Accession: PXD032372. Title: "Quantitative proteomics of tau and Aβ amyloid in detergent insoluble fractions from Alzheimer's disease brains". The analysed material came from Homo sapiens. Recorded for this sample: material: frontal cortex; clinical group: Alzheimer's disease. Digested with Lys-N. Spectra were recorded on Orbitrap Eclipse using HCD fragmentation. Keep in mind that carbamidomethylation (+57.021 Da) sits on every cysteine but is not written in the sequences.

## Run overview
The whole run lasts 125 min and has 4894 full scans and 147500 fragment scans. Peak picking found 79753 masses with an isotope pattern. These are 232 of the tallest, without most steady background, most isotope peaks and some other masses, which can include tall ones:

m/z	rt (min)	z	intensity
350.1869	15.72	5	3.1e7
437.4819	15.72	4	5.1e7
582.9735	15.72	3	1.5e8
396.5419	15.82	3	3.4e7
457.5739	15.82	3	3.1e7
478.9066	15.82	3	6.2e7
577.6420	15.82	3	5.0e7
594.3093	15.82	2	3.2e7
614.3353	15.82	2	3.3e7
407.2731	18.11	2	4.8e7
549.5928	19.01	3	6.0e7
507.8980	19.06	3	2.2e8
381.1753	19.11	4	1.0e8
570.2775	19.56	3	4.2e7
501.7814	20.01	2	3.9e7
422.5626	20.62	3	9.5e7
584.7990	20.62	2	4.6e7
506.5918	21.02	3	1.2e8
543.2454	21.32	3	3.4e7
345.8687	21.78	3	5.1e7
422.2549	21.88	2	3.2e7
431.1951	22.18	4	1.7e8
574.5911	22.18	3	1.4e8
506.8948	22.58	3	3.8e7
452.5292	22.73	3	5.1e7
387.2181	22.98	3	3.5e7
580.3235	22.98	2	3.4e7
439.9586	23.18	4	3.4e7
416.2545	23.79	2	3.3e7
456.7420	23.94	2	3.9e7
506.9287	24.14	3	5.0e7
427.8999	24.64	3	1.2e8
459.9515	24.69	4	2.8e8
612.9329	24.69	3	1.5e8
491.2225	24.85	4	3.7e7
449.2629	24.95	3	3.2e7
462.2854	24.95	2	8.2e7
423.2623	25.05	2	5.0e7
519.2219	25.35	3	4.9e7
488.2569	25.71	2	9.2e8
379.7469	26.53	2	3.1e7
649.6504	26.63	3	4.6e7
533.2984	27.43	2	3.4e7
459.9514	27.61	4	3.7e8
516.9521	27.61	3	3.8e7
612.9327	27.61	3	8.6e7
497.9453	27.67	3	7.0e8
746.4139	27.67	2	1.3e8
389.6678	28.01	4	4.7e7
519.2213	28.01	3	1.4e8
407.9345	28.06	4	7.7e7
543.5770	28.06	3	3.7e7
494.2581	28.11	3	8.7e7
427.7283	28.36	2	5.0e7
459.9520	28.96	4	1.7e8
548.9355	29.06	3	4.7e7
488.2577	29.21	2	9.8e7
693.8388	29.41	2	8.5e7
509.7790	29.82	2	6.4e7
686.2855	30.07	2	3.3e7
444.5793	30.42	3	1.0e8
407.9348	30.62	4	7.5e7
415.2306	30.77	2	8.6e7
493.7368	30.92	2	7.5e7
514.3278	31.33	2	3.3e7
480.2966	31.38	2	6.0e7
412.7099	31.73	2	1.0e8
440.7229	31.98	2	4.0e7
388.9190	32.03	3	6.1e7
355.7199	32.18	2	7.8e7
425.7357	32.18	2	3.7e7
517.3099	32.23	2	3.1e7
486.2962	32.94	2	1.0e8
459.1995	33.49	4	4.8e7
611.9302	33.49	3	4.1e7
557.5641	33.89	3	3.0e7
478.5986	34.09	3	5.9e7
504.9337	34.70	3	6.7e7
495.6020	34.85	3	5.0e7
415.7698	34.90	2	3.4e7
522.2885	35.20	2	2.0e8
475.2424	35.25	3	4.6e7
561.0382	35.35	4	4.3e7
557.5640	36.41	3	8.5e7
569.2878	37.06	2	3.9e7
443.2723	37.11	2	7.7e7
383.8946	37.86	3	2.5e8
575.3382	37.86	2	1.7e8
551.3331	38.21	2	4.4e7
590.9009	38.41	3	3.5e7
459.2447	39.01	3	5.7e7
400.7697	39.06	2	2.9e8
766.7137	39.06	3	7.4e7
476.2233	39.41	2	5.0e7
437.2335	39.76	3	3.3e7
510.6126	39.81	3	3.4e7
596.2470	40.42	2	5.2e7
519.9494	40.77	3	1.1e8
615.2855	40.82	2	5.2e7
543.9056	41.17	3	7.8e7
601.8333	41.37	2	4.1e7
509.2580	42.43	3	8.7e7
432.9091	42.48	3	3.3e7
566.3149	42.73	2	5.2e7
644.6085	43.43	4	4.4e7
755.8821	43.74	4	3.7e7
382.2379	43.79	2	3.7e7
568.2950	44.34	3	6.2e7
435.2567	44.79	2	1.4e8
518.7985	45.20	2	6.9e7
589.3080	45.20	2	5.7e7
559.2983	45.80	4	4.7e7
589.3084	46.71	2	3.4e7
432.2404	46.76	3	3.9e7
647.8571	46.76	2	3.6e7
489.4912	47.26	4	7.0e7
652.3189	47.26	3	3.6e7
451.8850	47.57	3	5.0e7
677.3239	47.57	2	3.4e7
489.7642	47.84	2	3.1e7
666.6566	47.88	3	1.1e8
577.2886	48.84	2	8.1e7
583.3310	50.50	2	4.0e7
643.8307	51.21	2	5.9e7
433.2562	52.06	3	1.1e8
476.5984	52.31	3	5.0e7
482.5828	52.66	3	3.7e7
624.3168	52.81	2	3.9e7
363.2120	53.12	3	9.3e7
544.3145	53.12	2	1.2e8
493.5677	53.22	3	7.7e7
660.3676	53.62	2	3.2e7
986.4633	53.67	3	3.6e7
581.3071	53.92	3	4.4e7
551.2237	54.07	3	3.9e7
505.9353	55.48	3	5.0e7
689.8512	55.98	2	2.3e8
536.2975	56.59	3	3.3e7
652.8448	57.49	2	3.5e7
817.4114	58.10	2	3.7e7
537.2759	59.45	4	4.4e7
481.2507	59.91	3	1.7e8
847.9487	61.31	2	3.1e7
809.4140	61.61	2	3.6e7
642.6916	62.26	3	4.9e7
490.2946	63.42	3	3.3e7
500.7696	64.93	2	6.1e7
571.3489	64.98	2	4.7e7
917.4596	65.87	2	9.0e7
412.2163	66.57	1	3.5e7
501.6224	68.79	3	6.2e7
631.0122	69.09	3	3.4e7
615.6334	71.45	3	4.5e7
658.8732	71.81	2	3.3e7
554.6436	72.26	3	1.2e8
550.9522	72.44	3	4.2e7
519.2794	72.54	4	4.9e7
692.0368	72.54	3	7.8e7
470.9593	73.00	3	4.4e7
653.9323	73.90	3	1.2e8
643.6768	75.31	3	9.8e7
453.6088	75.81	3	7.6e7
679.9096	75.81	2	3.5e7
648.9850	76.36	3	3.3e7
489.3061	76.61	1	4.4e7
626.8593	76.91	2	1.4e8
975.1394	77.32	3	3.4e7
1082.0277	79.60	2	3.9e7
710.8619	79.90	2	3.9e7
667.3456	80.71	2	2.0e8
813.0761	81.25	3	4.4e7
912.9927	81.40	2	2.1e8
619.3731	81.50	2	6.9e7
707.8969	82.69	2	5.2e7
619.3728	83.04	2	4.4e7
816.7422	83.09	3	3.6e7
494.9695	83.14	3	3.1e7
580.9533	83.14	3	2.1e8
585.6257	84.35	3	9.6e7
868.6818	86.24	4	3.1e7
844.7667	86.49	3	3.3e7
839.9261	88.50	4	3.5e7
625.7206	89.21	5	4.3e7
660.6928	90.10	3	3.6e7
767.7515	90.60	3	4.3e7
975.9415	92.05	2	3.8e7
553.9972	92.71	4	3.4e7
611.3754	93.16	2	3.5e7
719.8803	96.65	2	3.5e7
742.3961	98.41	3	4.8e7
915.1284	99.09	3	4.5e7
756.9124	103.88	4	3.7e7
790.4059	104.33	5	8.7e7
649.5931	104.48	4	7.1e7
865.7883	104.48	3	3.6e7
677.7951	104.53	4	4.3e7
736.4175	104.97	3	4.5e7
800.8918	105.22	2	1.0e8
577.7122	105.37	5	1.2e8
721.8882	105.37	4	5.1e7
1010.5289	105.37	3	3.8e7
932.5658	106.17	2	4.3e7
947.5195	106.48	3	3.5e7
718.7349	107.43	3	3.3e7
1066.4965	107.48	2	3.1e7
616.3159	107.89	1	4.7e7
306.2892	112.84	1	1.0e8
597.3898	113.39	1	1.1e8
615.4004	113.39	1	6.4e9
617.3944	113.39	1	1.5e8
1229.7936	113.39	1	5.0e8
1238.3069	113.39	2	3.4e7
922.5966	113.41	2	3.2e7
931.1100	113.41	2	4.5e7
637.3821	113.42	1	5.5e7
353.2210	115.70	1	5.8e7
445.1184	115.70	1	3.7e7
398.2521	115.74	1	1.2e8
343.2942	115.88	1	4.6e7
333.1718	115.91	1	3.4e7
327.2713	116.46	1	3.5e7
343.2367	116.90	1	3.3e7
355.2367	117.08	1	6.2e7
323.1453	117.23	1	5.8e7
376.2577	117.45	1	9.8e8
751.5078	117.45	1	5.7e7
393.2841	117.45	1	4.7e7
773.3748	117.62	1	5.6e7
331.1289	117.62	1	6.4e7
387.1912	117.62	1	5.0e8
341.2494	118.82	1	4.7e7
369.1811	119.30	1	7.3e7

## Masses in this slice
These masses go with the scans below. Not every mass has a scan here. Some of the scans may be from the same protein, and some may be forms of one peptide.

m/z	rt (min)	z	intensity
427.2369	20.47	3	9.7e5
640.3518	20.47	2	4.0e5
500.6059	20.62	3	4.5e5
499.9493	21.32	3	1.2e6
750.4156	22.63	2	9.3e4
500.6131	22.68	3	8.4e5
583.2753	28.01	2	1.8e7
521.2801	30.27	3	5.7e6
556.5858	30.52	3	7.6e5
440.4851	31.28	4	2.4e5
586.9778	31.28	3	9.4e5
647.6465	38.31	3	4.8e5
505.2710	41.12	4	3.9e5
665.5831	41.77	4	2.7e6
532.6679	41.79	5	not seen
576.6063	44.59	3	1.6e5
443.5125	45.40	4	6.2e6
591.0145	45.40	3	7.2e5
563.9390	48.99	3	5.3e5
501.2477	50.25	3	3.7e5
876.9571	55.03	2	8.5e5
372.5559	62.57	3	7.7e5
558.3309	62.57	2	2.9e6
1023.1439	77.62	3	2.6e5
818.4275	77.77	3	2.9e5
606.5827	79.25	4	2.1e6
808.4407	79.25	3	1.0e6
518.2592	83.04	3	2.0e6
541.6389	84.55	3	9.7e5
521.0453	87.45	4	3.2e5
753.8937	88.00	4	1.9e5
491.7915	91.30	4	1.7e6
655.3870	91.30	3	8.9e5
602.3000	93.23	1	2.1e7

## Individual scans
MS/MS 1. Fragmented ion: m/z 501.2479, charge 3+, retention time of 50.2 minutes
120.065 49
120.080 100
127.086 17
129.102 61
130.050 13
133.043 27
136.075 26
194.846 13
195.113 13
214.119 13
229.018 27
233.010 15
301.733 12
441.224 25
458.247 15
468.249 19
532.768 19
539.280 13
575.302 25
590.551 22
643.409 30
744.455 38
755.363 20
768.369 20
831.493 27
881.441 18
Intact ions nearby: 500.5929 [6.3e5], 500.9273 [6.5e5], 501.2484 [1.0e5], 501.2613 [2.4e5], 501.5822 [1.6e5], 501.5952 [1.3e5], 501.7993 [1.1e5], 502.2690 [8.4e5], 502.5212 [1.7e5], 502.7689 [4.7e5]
Marked peaks:
  120.065 y1 +T
  768.369 b7
  881.441 b8 +L
  441.224 b8(2+)
  133.043 imm. C(cam)
Possible sequences:
1. KHATDTNLVECLT | 0.90
From: Ankyrin-2 (ANK2, Q01484)

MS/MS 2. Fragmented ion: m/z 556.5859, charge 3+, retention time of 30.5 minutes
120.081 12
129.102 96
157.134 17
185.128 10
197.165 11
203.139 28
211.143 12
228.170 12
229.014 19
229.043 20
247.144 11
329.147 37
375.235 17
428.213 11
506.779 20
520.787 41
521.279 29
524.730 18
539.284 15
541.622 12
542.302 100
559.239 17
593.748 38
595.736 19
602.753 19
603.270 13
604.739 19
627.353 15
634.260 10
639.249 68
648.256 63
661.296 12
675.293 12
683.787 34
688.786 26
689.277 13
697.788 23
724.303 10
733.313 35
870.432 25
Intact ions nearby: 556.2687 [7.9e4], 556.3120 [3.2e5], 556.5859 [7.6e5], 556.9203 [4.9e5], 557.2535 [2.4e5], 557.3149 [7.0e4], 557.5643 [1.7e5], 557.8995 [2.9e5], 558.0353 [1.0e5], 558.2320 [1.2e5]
Marked peaks:
  203.139 y2 +LA
  524.730 b9(2+)
  604.739 b10(2+) +C
  648.256 b11(2+) +S
  697.788 b12(2+) +V
  733.313 b13(2+) +A
  185.128 y2-H2O
  595.736 b10-H2O(2+)
  639.249 b11-H2O(2+)
  688.786 b12-H2O(2+)
  689.277 b12-NH3(2+)
  724.303 b13-H2O(2+)
Possible sequences:
1. KRQDDCTGSCSVALA | 0.90
From: Ankyrin-2 (ANK2, Q01484)

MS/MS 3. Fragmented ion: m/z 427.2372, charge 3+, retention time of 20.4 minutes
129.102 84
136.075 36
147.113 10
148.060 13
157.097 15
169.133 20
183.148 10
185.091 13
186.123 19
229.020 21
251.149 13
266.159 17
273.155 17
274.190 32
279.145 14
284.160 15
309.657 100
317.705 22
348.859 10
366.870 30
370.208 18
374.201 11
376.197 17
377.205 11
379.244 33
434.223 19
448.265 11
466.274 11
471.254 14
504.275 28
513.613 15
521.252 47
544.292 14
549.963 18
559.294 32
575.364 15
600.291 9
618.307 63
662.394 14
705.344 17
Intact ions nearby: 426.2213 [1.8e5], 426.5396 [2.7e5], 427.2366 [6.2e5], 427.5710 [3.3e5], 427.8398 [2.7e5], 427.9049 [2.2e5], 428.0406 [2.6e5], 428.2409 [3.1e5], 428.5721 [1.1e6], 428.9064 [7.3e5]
Marked peaks:
  148.060 y1 +E
  377.205 y3 +KT
  434.223 y4 +G
  521.252 y5 +S
  618.307 y6 +P
  309.657 y6(2+)
  705.344 y7 +S
  266.159 b2 +KH
  379.244 b3 +L
  575.364 b5 +PV
  662.394 b6 +S
  600.291 y6-H2O
  273.155 int. SGK
  284.160 int. PVS
  370.208 int. PSGK
  374.201 int. SGKT
  471.254 int. PSGKT
Possible sequences:
1. KHLPVSPSGKTE | 0.99
From: Ankyrin-2 (ANK2, Q01484)

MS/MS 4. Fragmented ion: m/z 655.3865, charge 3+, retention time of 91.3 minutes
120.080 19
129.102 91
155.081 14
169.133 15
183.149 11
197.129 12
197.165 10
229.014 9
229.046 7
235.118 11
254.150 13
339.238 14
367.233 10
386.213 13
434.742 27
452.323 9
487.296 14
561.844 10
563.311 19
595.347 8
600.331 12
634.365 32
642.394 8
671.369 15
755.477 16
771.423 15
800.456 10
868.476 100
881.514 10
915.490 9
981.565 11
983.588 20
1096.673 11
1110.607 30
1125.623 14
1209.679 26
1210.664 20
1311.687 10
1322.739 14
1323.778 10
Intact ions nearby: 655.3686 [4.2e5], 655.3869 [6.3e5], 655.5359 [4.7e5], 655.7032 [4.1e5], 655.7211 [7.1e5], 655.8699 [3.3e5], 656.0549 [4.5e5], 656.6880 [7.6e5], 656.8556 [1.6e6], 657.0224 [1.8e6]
Marked peaks:
  487.296 y5
  634.365 y6 +F
  771.423 y7 +H
  386.213 y7(2+)
  868.476 y8 +P
  434.742 y8(2+)
  981.565 y9 +I
  1110.607 y10 +E
  1209.679 y11 +V
  642.394 b6
  755.477 b7 +I
  983.588 b9 +VE
  1096.673 b10 +I
  155.081 int. GP
  169.133 int. PV-CO
  197.129 int. PV
  235.118 int. PH
  254.150 int. GPV
  367.233 int. LGPV
  120.080 imm. F
Possible sequences:
1. KFLGPVIVEIPHFAALRG | 0.90
From: Ankyrin-2 (ANK2, Q01484)
Likely co-fragmented peptide: KVLDSGAPIKIPVGPETLGRIM(ox)NVIGEPIDERGPIKT [z=6] - b6 600.331, b7 671.369, y7 800.456, y8 915.490, y10 1125.623, y12 1311.687

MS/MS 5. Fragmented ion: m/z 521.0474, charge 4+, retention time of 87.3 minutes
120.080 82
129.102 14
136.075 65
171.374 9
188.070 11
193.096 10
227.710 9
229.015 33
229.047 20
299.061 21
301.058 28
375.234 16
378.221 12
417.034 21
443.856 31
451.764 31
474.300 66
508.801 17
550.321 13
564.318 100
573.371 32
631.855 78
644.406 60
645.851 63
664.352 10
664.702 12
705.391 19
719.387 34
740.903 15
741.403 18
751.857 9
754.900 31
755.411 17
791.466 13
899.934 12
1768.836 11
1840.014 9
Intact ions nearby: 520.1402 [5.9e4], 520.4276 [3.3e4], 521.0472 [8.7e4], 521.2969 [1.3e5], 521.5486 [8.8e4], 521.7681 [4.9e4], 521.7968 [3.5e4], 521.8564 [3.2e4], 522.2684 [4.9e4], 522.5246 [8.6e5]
Marked peaks:
  375.234 y3 +SRI
  474.300 y4 +V
  573.371 y5 +V
  644.406 y6 +A
  791.466 y7 +F
  451.764 b7(2+)
  564.318 b9(2+) +PQ
  645.851 b10(2+) +Y
  719.387 b11(2+) +F
  754.900 b12(2+) +A
  120.080 imm. F
  136.075 imm. Y
Possible sequences:
1. RIITRDFPQYFAVVSRI | 0.90
From: Ankyrin-2 (ANK2, Q01484)

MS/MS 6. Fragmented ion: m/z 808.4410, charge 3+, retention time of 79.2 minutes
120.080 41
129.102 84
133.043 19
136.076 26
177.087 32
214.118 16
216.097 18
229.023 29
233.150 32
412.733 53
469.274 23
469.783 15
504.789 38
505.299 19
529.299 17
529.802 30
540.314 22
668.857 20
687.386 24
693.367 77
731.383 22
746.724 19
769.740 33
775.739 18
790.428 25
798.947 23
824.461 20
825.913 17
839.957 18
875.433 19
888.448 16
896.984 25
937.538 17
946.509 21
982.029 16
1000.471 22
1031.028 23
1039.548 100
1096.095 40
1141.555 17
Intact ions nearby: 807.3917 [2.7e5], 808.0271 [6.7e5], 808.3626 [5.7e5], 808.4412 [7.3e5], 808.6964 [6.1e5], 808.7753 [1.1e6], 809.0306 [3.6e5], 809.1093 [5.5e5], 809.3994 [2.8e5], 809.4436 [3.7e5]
Marked peaks:
  233.150 y2 +LT
  824.461 b8
  412.733 b8(2+)
  937.538 b9 +L
  469.274 b9(2+)
  504.789 b10(2+) +A
  540.314 b11(2+) +A
  668.857 b13(2+) +QE
  790.428 b15(2+) +DK
  839.957 b16(2+) +V
  896.984 b17(2+) +N
  946.509 b18(2+) +V
  982.029 b19(2+) +A
  1039.548 b20(2+) +D
  1096.095 b21(2+) +I
  1031.028 b20-NH3(2+)
  214.118 int. VN
Possible sequences:
1. KSGLTSLHLAAQEDKVNVADILT | 0.99
From: Ankyrin-2 (ANK2, Q01484)

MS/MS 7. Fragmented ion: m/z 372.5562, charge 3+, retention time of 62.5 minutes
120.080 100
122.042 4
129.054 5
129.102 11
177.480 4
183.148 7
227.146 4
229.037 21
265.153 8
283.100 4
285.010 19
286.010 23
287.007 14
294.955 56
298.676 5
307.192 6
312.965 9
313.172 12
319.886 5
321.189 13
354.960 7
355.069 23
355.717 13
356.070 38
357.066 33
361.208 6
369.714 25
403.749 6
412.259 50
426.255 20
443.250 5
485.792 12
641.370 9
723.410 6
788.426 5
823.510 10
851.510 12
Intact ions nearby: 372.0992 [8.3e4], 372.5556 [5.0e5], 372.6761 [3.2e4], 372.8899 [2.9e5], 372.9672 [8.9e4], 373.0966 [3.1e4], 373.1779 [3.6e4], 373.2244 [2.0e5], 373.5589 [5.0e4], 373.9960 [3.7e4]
Marked peaks:
  265.153 y2 +FV
  641.370 b5
  321.189 b5(2+)
  369.714 b6(2+) +P
  851.510 b7 +L
  426.255 b7(2+)
  823.510 a7
  120.080 imm. F
Possible sequences:
1. KENRLPLFV | 0.90
From: Ankyrin-2 (ANK2, Q01484)

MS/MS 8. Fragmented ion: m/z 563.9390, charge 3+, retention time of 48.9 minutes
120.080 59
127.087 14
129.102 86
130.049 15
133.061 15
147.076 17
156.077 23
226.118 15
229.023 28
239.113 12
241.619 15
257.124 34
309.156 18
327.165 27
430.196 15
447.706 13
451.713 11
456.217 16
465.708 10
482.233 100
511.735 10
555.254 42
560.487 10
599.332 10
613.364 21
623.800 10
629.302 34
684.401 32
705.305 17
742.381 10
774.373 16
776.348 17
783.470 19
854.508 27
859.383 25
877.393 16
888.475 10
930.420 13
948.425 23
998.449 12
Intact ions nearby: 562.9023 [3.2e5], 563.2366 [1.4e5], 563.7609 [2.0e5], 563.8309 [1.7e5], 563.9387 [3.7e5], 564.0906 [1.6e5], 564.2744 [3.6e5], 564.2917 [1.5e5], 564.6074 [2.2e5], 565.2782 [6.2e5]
Marked peaks:
  156.077 y1 +H
  257.124 y2 +T
  482.233 y4 +PQ
  241.619 y4(2+)
  629.302 y5 +F
  742.381 y6 +L
  705.305 b7
  776.348 b8 +A
  877.393 b9 +T
  948.425 b10 +A
  239.113 y2-H2O
  859.383 b9-H2O
  430.196 b9-H2O(2+)
  930.420 b10-H2O
  465.708 b10-H2O(2+)
  226.118 int. PQ
  309.156 int. PQT-H2O
  327.165 int. PQT
  120.080 imm. F
Possible sequences:
1. KTEGDSSATALFPQTH | 0.99
From: Ankyrin-2 (ANK2, Q01484)

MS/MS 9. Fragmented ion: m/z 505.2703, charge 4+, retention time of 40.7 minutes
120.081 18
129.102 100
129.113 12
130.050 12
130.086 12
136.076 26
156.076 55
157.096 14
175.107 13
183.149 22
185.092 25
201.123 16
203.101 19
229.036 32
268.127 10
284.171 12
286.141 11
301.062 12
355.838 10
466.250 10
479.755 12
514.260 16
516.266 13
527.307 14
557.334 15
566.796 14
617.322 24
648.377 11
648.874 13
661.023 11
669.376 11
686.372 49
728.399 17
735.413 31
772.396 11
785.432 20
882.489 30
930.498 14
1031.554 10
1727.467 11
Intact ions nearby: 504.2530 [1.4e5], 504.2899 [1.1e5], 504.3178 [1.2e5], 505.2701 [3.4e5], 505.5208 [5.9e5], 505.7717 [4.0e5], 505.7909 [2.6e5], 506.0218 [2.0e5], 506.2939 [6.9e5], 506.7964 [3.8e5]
Marked peaks:
  156.076 y1 +H
  284.171 y2 +K
  514.260 y4 +TE
  728.399 y6 +TI
  930.498 y8 +TT
  1031.554 y9 +T
  516.266 y9(2+)
  566.796 y10(2+) +T
  617.322 y11(2+) +T
  557.334 b5
  686.372 b6 +E
  785.432 b7 +V
Possible sequences:
1. KVVTEEVTTTTTTITEKH | 0.99
From: Ankyrin-2 (ANK2, Q01484)

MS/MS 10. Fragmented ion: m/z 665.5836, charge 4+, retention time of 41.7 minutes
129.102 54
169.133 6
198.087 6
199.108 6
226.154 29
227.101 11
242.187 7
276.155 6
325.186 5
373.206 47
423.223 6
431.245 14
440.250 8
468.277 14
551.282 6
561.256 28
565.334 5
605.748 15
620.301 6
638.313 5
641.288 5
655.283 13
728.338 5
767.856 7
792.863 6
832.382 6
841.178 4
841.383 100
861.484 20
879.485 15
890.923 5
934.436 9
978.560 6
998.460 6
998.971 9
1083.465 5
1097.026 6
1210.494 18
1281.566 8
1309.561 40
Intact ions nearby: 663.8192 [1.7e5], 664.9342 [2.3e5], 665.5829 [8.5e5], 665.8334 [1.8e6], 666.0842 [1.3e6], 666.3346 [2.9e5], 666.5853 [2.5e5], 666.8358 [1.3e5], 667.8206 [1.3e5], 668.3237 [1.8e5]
Marked peaks:
  276.155 y2 +KE
  373.206 y3 +P
  728.338 y12(2+)
  792.863 y13(2+) +E
  841.383 y14(2+) +P
  561.256 y14(3+)
  890.923 y15(2+) +V
  934.436 y16(2+) +S
  998.460 y17(2+) +Q
  242.187 b2 +KI
  468.277 b4 +PE
  565.334 b5 +P
  879.485 b8 +VQS
  440.250 b8(2+)
  978.560 b9 +V
  832.382 y14-H2O(2+)
  861.484 b8-H2O
  431.245 b8-H2O(2+)
  199.108 int. PE-CO
  226.154 int. PK
  227.101 int. PE
  325.186 int. PVQ
  423.223 int. PEPV
  551.282 int. PEPVQ
  638.313 int. PEPVQS
Possible sequences:
1. KIPEPVQSVPEEESHRESEVPKE | 0.99
From: Ankyrin-2 (ANK2, Q01484)

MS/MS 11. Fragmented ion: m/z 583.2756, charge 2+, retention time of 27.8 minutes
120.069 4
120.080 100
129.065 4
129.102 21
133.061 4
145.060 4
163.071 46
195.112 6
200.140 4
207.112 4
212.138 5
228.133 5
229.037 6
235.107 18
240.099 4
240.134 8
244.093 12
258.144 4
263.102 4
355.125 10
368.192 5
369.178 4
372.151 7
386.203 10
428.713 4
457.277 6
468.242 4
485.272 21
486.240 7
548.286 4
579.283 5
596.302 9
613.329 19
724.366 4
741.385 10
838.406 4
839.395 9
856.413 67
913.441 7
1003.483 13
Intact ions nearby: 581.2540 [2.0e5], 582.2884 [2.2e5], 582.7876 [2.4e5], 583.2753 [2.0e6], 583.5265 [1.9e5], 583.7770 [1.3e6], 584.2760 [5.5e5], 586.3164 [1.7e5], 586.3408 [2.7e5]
Marked peaks:
  163.071 y2 +SG
  258.144 b2 +KE
  386.203 b3 +Q
  485.272 b4 +V
  613.329 b5 +Q
  741.385 b6 +Q
  856.413 b7 +D
  428.713 b7(2+)
  1003.483 b8 +F
  145.060 y2-H2O
  240.134 b2-H2O
  368.192 b3-H2O
  369.178 b3-NH3
  468.242 b4-NH3
  596.302 b5-NH3
  724.366 b6-NH3
  838.406 b7-H2O
  839.395 b7-NH3
  457.277 a4
  200.140 int. QV-CO
  207.112 int. FS-CO
  228.133 int. QV
  235.107 int. FS
  244.093 int. QD
  263.102 int. DF
  372.151 int. QQD
  120.080 imm. F
Possible sequences:
1. KEQVQQDFSG | 0.99
From: Ankyrin-2 (ANK2, Q01484)

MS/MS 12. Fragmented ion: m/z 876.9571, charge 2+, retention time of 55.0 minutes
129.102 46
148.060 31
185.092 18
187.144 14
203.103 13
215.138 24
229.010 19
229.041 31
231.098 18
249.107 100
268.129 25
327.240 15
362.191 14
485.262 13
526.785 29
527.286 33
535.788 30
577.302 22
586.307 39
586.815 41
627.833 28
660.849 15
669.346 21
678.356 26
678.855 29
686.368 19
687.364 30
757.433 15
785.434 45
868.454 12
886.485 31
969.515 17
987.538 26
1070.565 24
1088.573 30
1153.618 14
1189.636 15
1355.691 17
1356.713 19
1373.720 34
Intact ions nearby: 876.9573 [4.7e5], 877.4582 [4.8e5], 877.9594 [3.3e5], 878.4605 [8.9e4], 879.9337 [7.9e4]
Relative to scan 9, this peptide measures about 265.15 Da lighter. The peaks in common include scan 9's b6 and b7. Moved by the same mass: scan 9's y4 to 249.107 (y2 here).
Marked peaks:
  148.060 y1 +E
  249.107 y2 +T
  362.191 y3 +I
  327.240 b3 +KVV
  686.368 b6 +TEE
  785.434 b7 +V
  886.485 b8 +T
  987.538 b9 +T
  1088.573 b10 +T
  1189.636 b11 +T
  231.098 y2-H2O
  669.346 b6-NH3
  969.515 b9-H2O
  485.262 b9-H2O(2+)
  1070.565 b10-H2O
  535.788 b10-H2O(2+)
  586.307 b11-H2O(2+)
  586.815 b11-NH3(2+)
  1373.720 b13-H2O
  687.364 b13-H2O(2+)
  868.454 precursor-NH3(2+)
  185.092 int. TT-H2O
  187.144 int. TI-CO
  203.103 int. TT
  215.138 int. TI
Possible sequences:
1. KVVTEEVTTTTTTITE | 0.99
From: Ankyrin-2 (ANK2, Q01484)

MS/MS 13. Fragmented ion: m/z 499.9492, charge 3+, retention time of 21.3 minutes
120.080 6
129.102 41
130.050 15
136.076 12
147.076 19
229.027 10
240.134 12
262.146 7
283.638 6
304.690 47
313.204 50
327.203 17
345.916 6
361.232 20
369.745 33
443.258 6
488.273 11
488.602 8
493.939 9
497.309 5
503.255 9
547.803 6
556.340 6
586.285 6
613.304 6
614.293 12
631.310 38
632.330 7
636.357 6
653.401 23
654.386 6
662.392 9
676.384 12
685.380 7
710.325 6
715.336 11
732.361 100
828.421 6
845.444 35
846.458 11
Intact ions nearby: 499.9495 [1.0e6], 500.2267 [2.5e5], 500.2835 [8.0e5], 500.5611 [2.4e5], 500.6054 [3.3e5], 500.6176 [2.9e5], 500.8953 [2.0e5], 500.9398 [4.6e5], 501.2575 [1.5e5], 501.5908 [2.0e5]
Marked peaks:
  147.076 y1 +Q
  503.255 y4 +REA
  631.310 y5 +Q
  732.361 y6 +T
  845.444 y7 +L
  685.380 y12(2+)
  443.258 b4
  653.401 b6 +PI
  327.203 b6(2+)
  676.384 b12(2+)
  130.050 y1-NH3
  613.304 y5-H2O
  614.293 y5-NH3
  715.336 y6-NH3
  828.421 y7-NH3
  547.803 y10-H2O(2+)
  240.134 b2-H2O
  262.146 b5-NH3(2+)
  493.939 precursor-H2O(3+)
Possible sequences:
1. KEKGPILTQREAQ | 0.99
From: Ankyrin-2 (ANK2, Q01484)

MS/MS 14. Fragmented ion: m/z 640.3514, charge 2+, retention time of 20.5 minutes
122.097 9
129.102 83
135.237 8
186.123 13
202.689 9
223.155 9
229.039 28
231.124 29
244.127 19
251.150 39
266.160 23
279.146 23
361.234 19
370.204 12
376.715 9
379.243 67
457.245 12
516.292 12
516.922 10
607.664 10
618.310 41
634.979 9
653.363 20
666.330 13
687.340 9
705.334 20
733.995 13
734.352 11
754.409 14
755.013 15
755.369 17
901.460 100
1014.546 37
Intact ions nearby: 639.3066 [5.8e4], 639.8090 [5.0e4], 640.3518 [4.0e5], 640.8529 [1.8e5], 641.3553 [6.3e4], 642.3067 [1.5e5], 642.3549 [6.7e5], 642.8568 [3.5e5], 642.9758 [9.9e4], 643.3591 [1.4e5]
Same neutral mass as scan 3, in a different charge state and at about the same time. Shared peaks include that scan's b2, b3, y6 and y7.
Marked peaks:
  618.310 y6
  705.334 y7 +S
  901.460 y9 +PV
  1014.546 y10 +L
  266.160 b2 +KH
  379.243 b3 +L
  687.340 y7-H2O
  361.234 b3-H2O
  186.123 int. GK
  223.155 int. HL-CO
  251.150 int. HL
  370.204 int. PSGK
Possible sequences:
1. KHLPVSPSGKTE | 0.90
From: Ankyrin-2 (ANK2, Q01484)

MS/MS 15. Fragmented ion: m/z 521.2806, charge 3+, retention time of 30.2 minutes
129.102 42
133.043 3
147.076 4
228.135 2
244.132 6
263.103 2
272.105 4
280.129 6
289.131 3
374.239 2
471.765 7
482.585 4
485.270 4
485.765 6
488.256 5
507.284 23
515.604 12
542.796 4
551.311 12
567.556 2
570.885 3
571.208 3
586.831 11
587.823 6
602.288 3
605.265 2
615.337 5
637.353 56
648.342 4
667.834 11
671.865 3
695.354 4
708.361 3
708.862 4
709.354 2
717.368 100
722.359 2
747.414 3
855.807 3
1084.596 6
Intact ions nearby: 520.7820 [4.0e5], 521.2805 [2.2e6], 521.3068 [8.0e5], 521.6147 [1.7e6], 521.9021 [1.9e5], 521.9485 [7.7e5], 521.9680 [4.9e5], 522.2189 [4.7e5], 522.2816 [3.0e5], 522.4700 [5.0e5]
Marked peaks:
  648.342 y5
  747.414 y6 +V
  551.311 y9(2+) +PTR
  586.831 y10(2+) +A
  637.353 y11(2+) +T
  717.368 y12(2+) +C
  289.131 b2 +KC
  1084.596 y9-NH3
  542.796 y9-NH3(2+)
  708.361 y12-H2O(2+)
  708.862 y12-NH3(2+)
  272.105 b2-NH3
  515.604 precursor-NH3(3+)
  133.043 imm. C(cam)
Possible sequences:
1. KCTAPTRVTCRLV | 0.99
From: Ankyrin-2 (ANK2, Q01484)

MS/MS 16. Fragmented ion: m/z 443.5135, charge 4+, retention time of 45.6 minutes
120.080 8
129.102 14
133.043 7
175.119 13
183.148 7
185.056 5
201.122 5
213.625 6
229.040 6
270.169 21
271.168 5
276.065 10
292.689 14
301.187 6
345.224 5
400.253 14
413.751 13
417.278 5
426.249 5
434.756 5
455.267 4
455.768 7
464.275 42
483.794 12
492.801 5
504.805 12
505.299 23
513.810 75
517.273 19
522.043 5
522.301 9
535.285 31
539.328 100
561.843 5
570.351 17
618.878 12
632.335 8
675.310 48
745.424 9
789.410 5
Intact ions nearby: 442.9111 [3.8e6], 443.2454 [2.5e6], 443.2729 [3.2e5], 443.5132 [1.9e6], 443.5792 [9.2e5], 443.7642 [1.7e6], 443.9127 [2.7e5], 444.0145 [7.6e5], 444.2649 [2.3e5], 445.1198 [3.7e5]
Marked peaks:
  175.119 y1 +R
  292.689 y4(2+) +PRR
  413.751 y6(2+) +LE
  464.275 y7(2+) +T
  513.810 y8(2+) +V
  570.351 y9(2+) +I
  618.878 y10(2+) +P
  301.187 b3 +KAT
  535.285 b5 +FS
  632.335 b6 +P
  745.424 b7 +I
  455.267 y7-H2O(2+)
  455.768 y7-NH3(2+)
  504.805 y8-H2O(2+)
  505.299 y8-NH3(2+)
  561.843 y9-NH3(2+)
  517.273 b5-H2O
  201.122 int. VT
  120.080 imm. F
Possible sequences:
1. KATFSPIVTLEPRRR | 0.99
From: Ankyrin-2 (ANK2, Q01484)
Likely co-fragmented peptide: KTAVCDIPPRGL [z=3] - y3 345.224, b4 400.253, y5 539.328, b6 675.310

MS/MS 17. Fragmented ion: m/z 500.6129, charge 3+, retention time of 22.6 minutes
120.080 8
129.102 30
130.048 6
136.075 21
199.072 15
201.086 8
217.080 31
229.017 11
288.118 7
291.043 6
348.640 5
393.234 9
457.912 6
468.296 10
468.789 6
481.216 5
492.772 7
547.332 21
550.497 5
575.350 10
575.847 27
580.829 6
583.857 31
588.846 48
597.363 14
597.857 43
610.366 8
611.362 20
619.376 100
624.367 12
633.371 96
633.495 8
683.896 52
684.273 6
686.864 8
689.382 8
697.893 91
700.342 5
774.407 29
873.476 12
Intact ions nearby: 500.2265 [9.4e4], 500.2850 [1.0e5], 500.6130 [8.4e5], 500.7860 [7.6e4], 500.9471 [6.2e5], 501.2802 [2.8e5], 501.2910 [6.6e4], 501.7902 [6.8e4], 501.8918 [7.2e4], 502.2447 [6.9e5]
Marked peaks:
  457.912 y13(3+)
  468.296 b8(2+)
  547.332 b10(2+) +TG
  597.857 b11(2+) +T
  633.371 b12(2+) +A
  697.893 b13(2+) +E
  217.080 y2-H2O
  288.118 y3-H2O
  588.846 b11-H2O(2+)
  624.367 b12-H2O(2+)
  689.382 b13-NH3(2+)
  201.086 int. AE
Possible sequences:
1. KRGQRLPVTGTAES | 0.90
From: Ankyrin-2 (ANK2, Q01484)

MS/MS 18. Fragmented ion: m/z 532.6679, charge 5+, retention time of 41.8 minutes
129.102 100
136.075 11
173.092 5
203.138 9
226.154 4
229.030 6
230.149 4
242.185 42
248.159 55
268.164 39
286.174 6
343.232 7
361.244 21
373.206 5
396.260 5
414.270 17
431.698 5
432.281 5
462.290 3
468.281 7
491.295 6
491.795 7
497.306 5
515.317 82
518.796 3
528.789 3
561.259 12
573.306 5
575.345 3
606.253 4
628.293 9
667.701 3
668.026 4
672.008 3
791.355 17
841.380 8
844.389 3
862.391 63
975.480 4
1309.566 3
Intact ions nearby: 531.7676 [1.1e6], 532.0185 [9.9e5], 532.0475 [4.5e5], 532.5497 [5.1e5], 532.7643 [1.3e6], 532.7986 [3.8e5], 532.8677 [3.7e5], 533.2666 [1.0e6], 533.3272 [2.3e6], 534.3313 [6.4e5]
The same neutral mass as scan 10, at another charge and at about the same time. Shared peaks include scan 10's b2, b4, y3, y14(2+) and y14(3+).
Marked peaks:
  373.206 y3 +PKE
  841.380 y14(2+)
  561.259 y14(3+)
  242.185 b2 +KI
  468.281 b4 +PE
Possible sequences:
1. KIPEPVQSVPEEESHRESEVPKE | 0.60
From: Ankyrin-2 (ANK2, Q01484), if the peptide is right

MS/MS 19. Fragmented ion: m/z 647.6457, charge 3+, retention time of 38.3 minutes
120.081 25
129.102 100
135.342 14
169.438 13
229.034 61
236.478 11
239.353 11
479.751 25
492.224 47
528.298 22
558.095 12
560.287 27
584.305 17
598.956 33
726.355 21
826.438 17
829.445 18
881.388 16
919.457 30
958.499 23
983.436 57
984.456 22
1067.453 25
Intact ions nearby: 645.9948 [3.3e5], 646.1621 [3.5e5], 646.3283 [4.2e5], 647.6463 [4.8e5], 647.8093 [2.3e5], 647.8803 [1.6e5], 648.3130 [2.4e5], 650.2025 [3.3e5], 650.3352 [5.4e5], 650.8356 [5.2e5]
Marked peaks:
  726.355 y6
  983.436 y8 +PC
  492.224 y8(2+)
  829.445 b7
  958.499 b8 +E
  479.751 b8(2+)
  120.081 imm. F
Possible sequences:
1. KVRDTTQEPCGRLSFM(ox) | 0.60
From: Ankyrin-2 (ANK2, Q01484), if the peptide is right

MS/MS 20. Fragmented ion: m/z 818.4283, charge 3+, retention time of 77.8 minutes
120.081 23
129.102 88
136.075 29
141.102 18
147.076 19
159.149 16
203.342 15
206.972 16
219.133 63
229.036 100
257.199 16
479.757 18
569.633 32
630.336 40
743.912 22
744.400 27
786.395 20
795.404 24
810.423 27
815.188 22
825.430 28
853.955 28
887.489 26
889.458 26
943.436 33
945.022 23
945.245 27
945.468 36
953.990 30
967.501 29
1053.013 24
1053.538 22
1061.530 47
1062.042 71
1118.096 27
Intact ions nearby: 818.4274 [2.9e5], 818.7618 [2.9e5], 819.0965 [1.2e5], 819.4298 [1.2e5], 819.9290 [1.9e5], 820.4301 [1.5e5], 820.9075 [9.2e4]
Marked peaks:
  219.133 y2 +VT
  257.199 b2 +KK
  129.102 b2(2+)
  887.489 b7
  479.757 b8(2+) +A
  630.336 b11(2+) +STL
  743.912 b13(2+) +LN
  825.430 b14(2+) +Y
  853.955 b15(2+) +G
  889.458 b16(2+) +A
  953.990 b17(2+) +E
  1061.530 b19(2+) +TN
  1118.096 b20(2+) +I
  786.395 y8-H2O
  945.468 b17-NH3(2+)
  1053.013 b19-NH3(2+)
  136.075 imm. Y
Possible sequences:
1. KKNQM(ox)QIASTLLNYGAETNIVT | 0.99
From: Ankyrin-2 (ANK2, Q01484)

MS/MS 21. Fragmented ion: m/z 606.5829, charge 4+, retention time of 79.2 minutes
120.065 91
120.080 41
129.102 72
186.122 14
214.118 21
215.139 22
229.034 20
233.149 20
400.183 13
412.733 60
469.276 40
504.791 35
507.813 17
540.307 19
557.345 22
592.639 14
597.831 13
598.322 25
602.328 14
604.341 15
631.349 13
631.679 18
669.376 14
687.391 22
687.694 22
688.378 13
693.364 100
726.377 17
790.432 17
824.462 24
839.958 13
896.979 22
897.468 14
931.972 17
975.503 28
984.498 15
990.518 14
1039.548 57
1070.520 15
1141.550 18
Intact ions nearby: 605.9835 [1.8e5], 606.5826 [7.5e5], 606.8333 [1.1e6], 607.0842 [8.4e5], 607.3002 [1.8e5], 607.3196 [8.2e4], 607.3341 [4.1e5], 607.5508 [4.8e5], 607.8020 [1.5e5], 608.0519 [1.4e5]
Same neutral mass as scan 6, in a different charge state and at about the same time. Recurring here: that scan's b9(2+), b10(2+), b11(2+), b15(2+), b16(2+), b17(2+), b20(2+) and y2.
Marked peaks:
  120.065 y1 +T
  233.149 y2 +L
  824.462 b8
  412.733 b8(2+)
  469.276 b9(2+) +L
  504.791 b10(2+) +A
  540.307 b11(2+) +A
  604.341 b12(2+) +Q
  726.377 b14(2+) +ED
  790.432 b15(2+) +K
  839.958 b16(2+) +V
  896.979 b17(2+) +N
  598.322 b17(3+)
  631.349 b18(3+) +V
  1039.548 b20(2+) +AD
  693.364 b20(3+)
  215.139 y2-H2O
  602.328 precursor-NH3(4+)
  186.122 int. VN-CO
  214.118 int. VN
  400.183 int. AAQE
  631.679 b18(3+) 13C
Possible sequences:
1. KSGLTSLHLAAQEDKVNVADILT | 0.99
From: Ankyrin-2 (ANK2, Q01484)

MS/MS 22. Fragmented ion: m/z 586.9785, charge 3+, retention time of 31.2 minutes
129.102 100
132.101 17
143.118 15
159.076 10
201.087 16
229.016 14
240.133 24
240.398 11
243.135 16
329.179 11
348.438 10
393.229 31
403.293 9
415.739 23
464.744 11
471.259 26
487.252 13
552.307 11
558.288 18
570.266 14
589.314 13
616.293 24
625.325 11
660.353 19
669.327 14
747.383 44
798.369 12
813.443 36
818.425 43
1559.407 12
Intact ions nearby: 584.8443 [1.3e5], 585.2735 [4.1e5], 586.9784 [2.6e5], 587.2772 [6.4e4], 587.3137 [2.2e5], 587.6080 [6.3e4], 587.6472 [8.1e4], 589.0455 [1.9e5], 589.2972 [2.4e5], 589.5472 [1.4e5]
Marked peaks:
  132.101 y1 +L
  589.314 y5
  660.353 y6 +A
  747.383 y7 +S
  818.425 y8 +A
  813.443 b7
  471.259 b8(2+) +Q
  243.135 y2-H2O
  464.744 y9-H2O(2+)
  240.133 b2-NH3
  625.325 b5-H2O
  159.076 int. AS
  201.087 int. AE
  329.179 int. AEK
Possible sequences:
1. KQKEEGLQASAEKAEL | 0.90
From: Ankyrin-2 (ANK2, Q01484)

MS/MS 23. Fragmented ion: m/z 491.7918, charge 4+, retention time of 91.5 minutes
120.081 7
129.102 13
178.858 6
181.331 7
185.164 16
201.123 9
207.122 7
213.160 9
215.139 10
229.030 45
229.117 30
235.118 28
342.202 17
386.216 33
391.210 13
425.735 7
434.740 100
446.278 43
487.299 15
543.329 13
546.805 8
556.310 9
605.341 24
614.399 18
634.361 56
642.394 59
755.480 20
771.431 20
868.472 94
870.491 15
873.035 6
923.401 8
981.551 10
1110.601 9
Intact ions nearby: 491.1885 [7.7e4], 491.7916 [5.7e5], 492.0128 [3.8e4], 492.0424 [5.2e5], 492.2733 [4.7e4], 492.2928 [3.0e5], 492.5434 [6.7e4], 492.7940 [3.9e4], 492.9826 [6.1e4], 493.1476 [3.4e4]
Same neutral mass as scan 4, in a different charge state and at about the same time. The peaks in common include scan 4's y5, y6, y7, y7(2+), y8, y8(2+), y9 and y10.
Marked peaks:
  487.299 y5
  634.361 y6 +F
  771.431 y7 +H
  386.216 y7(2+)
  868.472 y8 +P
  434.740 y8(2+)
  981.551 y9 +I
  1110.601 y10 +E
  605.341 y11(2+) +V
  446.278 b4
  543.329 b5 +P
  642.394 b6 +V
  755.480 b7 +I
  546.805 y10-H2O(2+)
  614.399 a6
  185.164 int. VI-CO
  201.123 int. VE-CO
  207.122 int. PH-CO
  213.160 int. VI
  229.117 int. VE
  235.118 int. PH
  342.202 int. IVE
  120.081 imm. F
Possible sequences:
1. KFLGPVIVEIPHFAALRG | 0.99
From: Ankyrin-2 (ANK2, Q01484)

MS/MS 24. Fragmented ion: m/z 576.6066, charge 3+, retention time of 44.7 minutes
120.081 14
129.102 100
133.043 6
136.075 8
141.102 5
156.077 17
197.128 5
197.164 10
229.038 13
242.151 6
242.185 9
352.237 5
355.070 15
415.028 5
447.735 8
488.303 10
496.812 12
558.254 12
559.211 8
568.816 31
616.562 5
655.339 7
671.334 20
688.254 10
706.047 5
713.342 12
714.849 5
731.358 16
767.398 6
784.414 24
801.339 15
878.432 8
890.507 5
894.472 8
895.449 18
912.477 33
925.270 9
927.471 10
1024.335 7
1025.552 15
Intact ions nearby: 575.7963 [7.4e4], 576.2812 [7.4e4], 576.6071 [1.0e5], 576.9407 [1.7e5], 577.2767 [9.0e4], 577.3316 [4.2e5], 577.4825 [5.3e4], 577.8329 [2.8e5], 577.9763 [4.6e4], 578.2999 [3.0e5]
Marked peaks:
  156.077 y1 +H
  559.211 y5
  688.254 y6 +E
  801.339 y7 +L
  731.358 b7
  927.471 b9 +PV
  713.342 b7-H2O
Possible sequences:
1. KDSLEASPVLEDNSSH | 0.90
From: Ankyrin-2 (ANK2, Q01484)

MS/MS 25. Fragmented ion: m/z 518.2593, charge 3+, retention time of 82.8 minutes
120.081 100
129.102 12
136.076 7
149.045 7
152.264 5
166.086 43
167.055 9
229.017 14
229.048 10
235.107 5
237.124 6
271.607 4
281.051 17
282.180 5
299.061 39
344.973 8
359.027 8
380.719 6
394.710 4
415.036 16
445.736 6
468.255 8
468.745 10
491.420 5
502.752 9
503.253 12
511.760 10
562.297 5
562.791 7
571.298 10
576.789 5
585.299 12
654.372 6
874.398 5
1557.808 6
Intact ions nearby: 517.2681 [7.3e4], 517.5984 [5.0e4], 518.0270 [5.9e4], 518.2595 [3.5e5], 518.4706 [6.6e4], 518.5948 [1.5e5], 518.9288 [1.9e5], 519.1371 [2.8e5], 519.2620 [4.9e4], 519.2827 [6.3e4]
Marked peaks:
  166.086 y1 +F
  237.124 y2 +A
  576.789 y9(2+)
  394.710 b7(2+)
  468.255 b8(2+) +F
  511.760 b9(2+) +S
  585.299 b10(2+) +F
  502.752 b9-H2O(2+)
  503.253 b9-NH3(2+)
  235.107 int. FS
  120.081 imm. F
Possible sequences:
1. KSGQHHIFSFFAF | 0.99
From: Ankyrin-2 (ANK2, Q01484)

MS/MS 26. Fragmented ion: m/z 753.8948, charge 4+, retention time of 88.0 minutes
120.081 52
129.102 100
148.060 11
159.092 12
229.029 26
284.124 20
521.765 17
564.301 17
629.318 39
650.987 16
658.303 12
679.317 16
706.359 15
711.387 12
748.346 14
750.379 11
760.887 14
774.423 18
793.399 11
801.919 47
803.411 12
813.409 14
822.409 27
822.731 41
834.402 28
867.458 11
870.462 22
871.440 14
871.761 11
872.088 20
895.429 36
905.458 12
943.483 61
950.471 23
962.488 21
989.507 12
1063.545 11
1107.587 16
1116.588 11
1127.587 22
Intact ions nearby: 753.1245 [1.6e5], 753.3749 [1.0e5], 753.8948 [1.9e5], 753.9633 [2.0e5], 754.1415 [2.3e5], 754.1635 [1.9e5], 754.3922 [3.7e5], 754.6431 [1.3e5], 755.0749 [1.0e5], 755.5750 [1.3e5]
Marked peaks:
  148.060 y1 +E
  1116.588 y9
  801.919 y13(2+)
  943.483 y16(2+) +PGE
  629.318 y16(3+)
  1127.587 b10
  564.301 b10(2+)
  870.462 y7-H2O
  871.440 y7-NH3
  793.399 y13-NH3(2+)
  989.507 b18-H2O(2+)
  284.124 int. EPG
  120.081 imm. F
Possible sequences:
1. KELVKAAEEEPGEPFEIVERVKEDLE | 0.60
From: Ankyrin-2 (ANK2, Q01484), if the peptide is right

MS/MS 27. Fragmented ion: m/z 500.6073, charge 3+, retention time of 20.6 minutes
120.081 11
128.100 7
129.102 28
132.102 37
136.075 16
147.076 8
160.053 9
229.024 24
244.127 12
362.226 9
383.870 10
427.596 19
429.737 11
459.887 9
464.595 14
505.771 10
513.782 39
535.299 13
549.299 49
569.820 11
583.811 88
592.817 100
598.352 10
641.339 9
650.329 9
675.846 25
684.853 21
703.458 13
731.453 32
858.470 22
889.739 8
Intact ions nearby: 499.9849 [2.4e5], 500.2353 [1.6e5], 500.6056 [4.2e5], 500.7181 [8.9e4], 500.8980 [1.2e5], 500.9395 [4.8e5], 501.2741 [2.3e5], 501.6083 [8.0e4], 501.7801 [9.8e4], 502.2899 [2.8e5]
Marked peaks:
  132.102 y1 +L
  858.470 b7
  429.737 b7(2+)
  513.782 b9(2+) +PA
  549.299 b10(2+) +A
  592.817 b11(2+) +S
  641.339 b12(2+) +P
  684.853 b13(2+) +S
  583.811 b11-H2O(2+)
  675.846 b13-H2O(2+)
Possible sequences:
1. KTTHRPHPAASPSL | 0.90
From: Ankyrin-2 (ANK2, Q01484)

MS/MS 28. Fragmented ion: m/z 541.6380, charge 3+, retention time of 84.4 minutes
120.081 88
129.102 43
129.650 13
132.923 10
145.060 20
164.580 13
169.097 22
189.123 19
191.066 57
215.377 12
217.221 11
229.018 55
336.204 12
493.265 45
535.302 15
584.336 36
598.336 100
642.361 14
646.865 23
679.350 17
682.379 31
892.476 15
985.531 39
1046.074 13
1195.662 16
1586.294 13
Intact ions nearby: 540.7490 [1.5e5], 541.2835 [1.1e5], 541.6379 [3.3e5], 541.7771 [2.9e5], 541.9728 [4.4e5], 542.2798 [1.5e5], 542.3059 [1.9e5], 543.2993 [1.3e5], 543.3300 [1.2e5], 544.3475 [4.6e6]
Marked peaks:
  189.123 y2 +VA
  985.531 b9
  493.265 b9(2+)
  1195.662 b11 +PL
  598.336 b11(2+)
  646.865 b12(2+) +P
  682.379 b13(2+) +A
  120.081 b3-H2O(2+)
  169.097 int. PA
Possible sequences:
1. KAGIFPSHFPLPAAVA | 0.90
From: Ankyrin-2 (ANK2, Q01484)

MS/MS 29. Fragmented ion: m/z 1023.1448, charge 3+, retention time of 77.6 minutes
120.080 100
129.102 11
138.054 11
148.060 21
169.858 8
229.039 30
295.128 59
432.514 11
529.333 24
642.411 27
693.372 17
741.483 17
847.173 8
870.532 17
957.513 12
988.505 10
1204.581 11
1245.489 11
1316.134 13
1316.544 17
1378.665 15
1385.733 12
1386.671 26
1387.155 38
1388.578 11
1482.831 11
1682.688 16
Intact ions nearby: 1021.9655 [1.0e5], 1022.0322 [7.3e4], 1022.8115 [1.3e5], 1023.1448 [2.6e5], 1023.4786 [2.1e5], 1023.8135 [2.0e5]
Marked peaks:
  148.060 y1 +E
  295.128 y2 +F
  529.333 b5
  642.411 b6 +I
  741.483 b7 +V
  870.532 b8 +E
  1385.733 b13
  693.372 b13(2+)
  1386.671 b25(2+)
  120.080 imm. F
Possible sequences:
1. KTSLVIVESADNQPETCERLDEDAAFE selected as M+1 | 0.90
From: Ankyrin-2 (ANK2, Q01484)

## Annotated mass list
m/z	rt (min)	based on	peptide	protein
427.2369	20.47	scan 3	KHLPVSPSGKTE	ANK2
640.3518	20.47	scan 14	KHLPVSPSGKTE	ANK2
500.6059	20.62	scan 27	KTTHRPHPAASPSL	ANK2
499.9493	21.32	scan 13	KEKGPILTQREAQ	ANK2
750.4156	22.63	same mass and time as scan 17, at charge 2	KRGQRLPVTGTAES	ANK2
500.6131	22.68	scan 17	KRGQRLPVTGTAES	ANK2
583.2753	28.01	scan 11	KEQVQQDFSG	ANK2
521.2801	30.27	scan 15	KCTAPTRVTCRLV	ANK2
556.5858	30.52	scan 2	KRQDDCTGSCSVALA	ANK2
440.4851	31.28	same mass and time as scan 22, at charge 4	KQKEEGLQASAEKAEL	ANK2
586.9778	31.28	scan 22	KQKEEGLQASAEKAEL	ANK2
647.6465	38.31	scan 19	KVRDTTQEPCGRLSFM(ox) (uncertain)	ANK2, if the peptide is right
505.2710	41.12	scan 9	KVVTEEVTTTTTTITEKH	ANK2
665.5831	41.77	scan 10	KIPEPVQSVPEEESHRESEVPKE	ANK2
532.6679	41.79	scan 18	KIPEPVQSVPEEESHRESEVPKE (uncertain)	ANK2, if the peptide is right
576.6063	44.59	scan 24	KDSLEASPVLEDNSSH	ANK2
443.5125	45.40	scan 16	KATFSPIVTLEPRRR	ANK2
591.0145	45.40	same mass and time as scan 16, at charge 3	KATFSPIVTLEPRRR	ANK2
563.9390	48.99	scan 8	KTEGDSSATALFPQTH	ANK2
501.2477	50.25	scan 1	KHATDTNLVECLT	ANK2
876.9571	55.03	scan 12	KVVTEEVTTTTTTITE	ANK2
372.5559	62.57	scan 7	KENRLPLFV	ANK2
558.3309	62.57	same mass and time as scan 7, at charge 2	KENRLPLFV	ANK2
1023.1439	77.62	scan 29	KTSLVIVESADNQPETCERLDEDAAFE selected as M+1	ANK2
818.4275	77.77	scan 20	KKNQM(ox)QIASTLLNYGAETNIVT	ANK2
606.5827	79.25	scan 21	KSGLTSLHLAAQEDKVNVADILT	ANK2
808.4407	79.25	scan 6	KSGLTSLHLAAQEDKVNVADILT	ANK2
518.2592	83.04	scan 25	KSGQHHIFSFFAF	ANK2
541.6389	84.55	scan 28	KAGIFPSHFPLPAAVA	ANK2
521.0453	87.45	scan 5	RIITRDFPQYFAVVSRI	ANK2
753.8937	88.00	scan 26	KELVKAAEEEPGEPFEIVERVKEDLE (uncertain)	ANK2, if the peptide is right
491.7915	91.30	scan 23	KFLGPVIVEIPHFAALRG	ANK2
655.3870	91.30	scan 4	KFLGPVIVEIPHFAALRG	ANK2
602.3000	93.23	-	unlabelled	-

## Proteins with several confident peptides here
- Scans 1, 2, 3, 4, 5, 6, 7, 8, 9, 10, 11, 12, 13, 14, 15, 16, 17, 20, 21, 22, 23, 24, 25, 27, 28 and 29: 23 peptides of Ankyrin-2 (ANK2, Q01484). These scans cover residues 638-659, 693-715, 814-831, 997-1009, 1072-1089, 1141-1157, 1213-1227, 1394-1415, 1713-1728, 1800-1813, 1959-1970, 2031-2043, 2051-2064, 2091-2113, 2322-2336, 2434-2449, 2479-2494, 3626-3638, 3730-3755 and 3843-3869 of its 3957 residues. Scans 18, 19 and 26 may belong here too.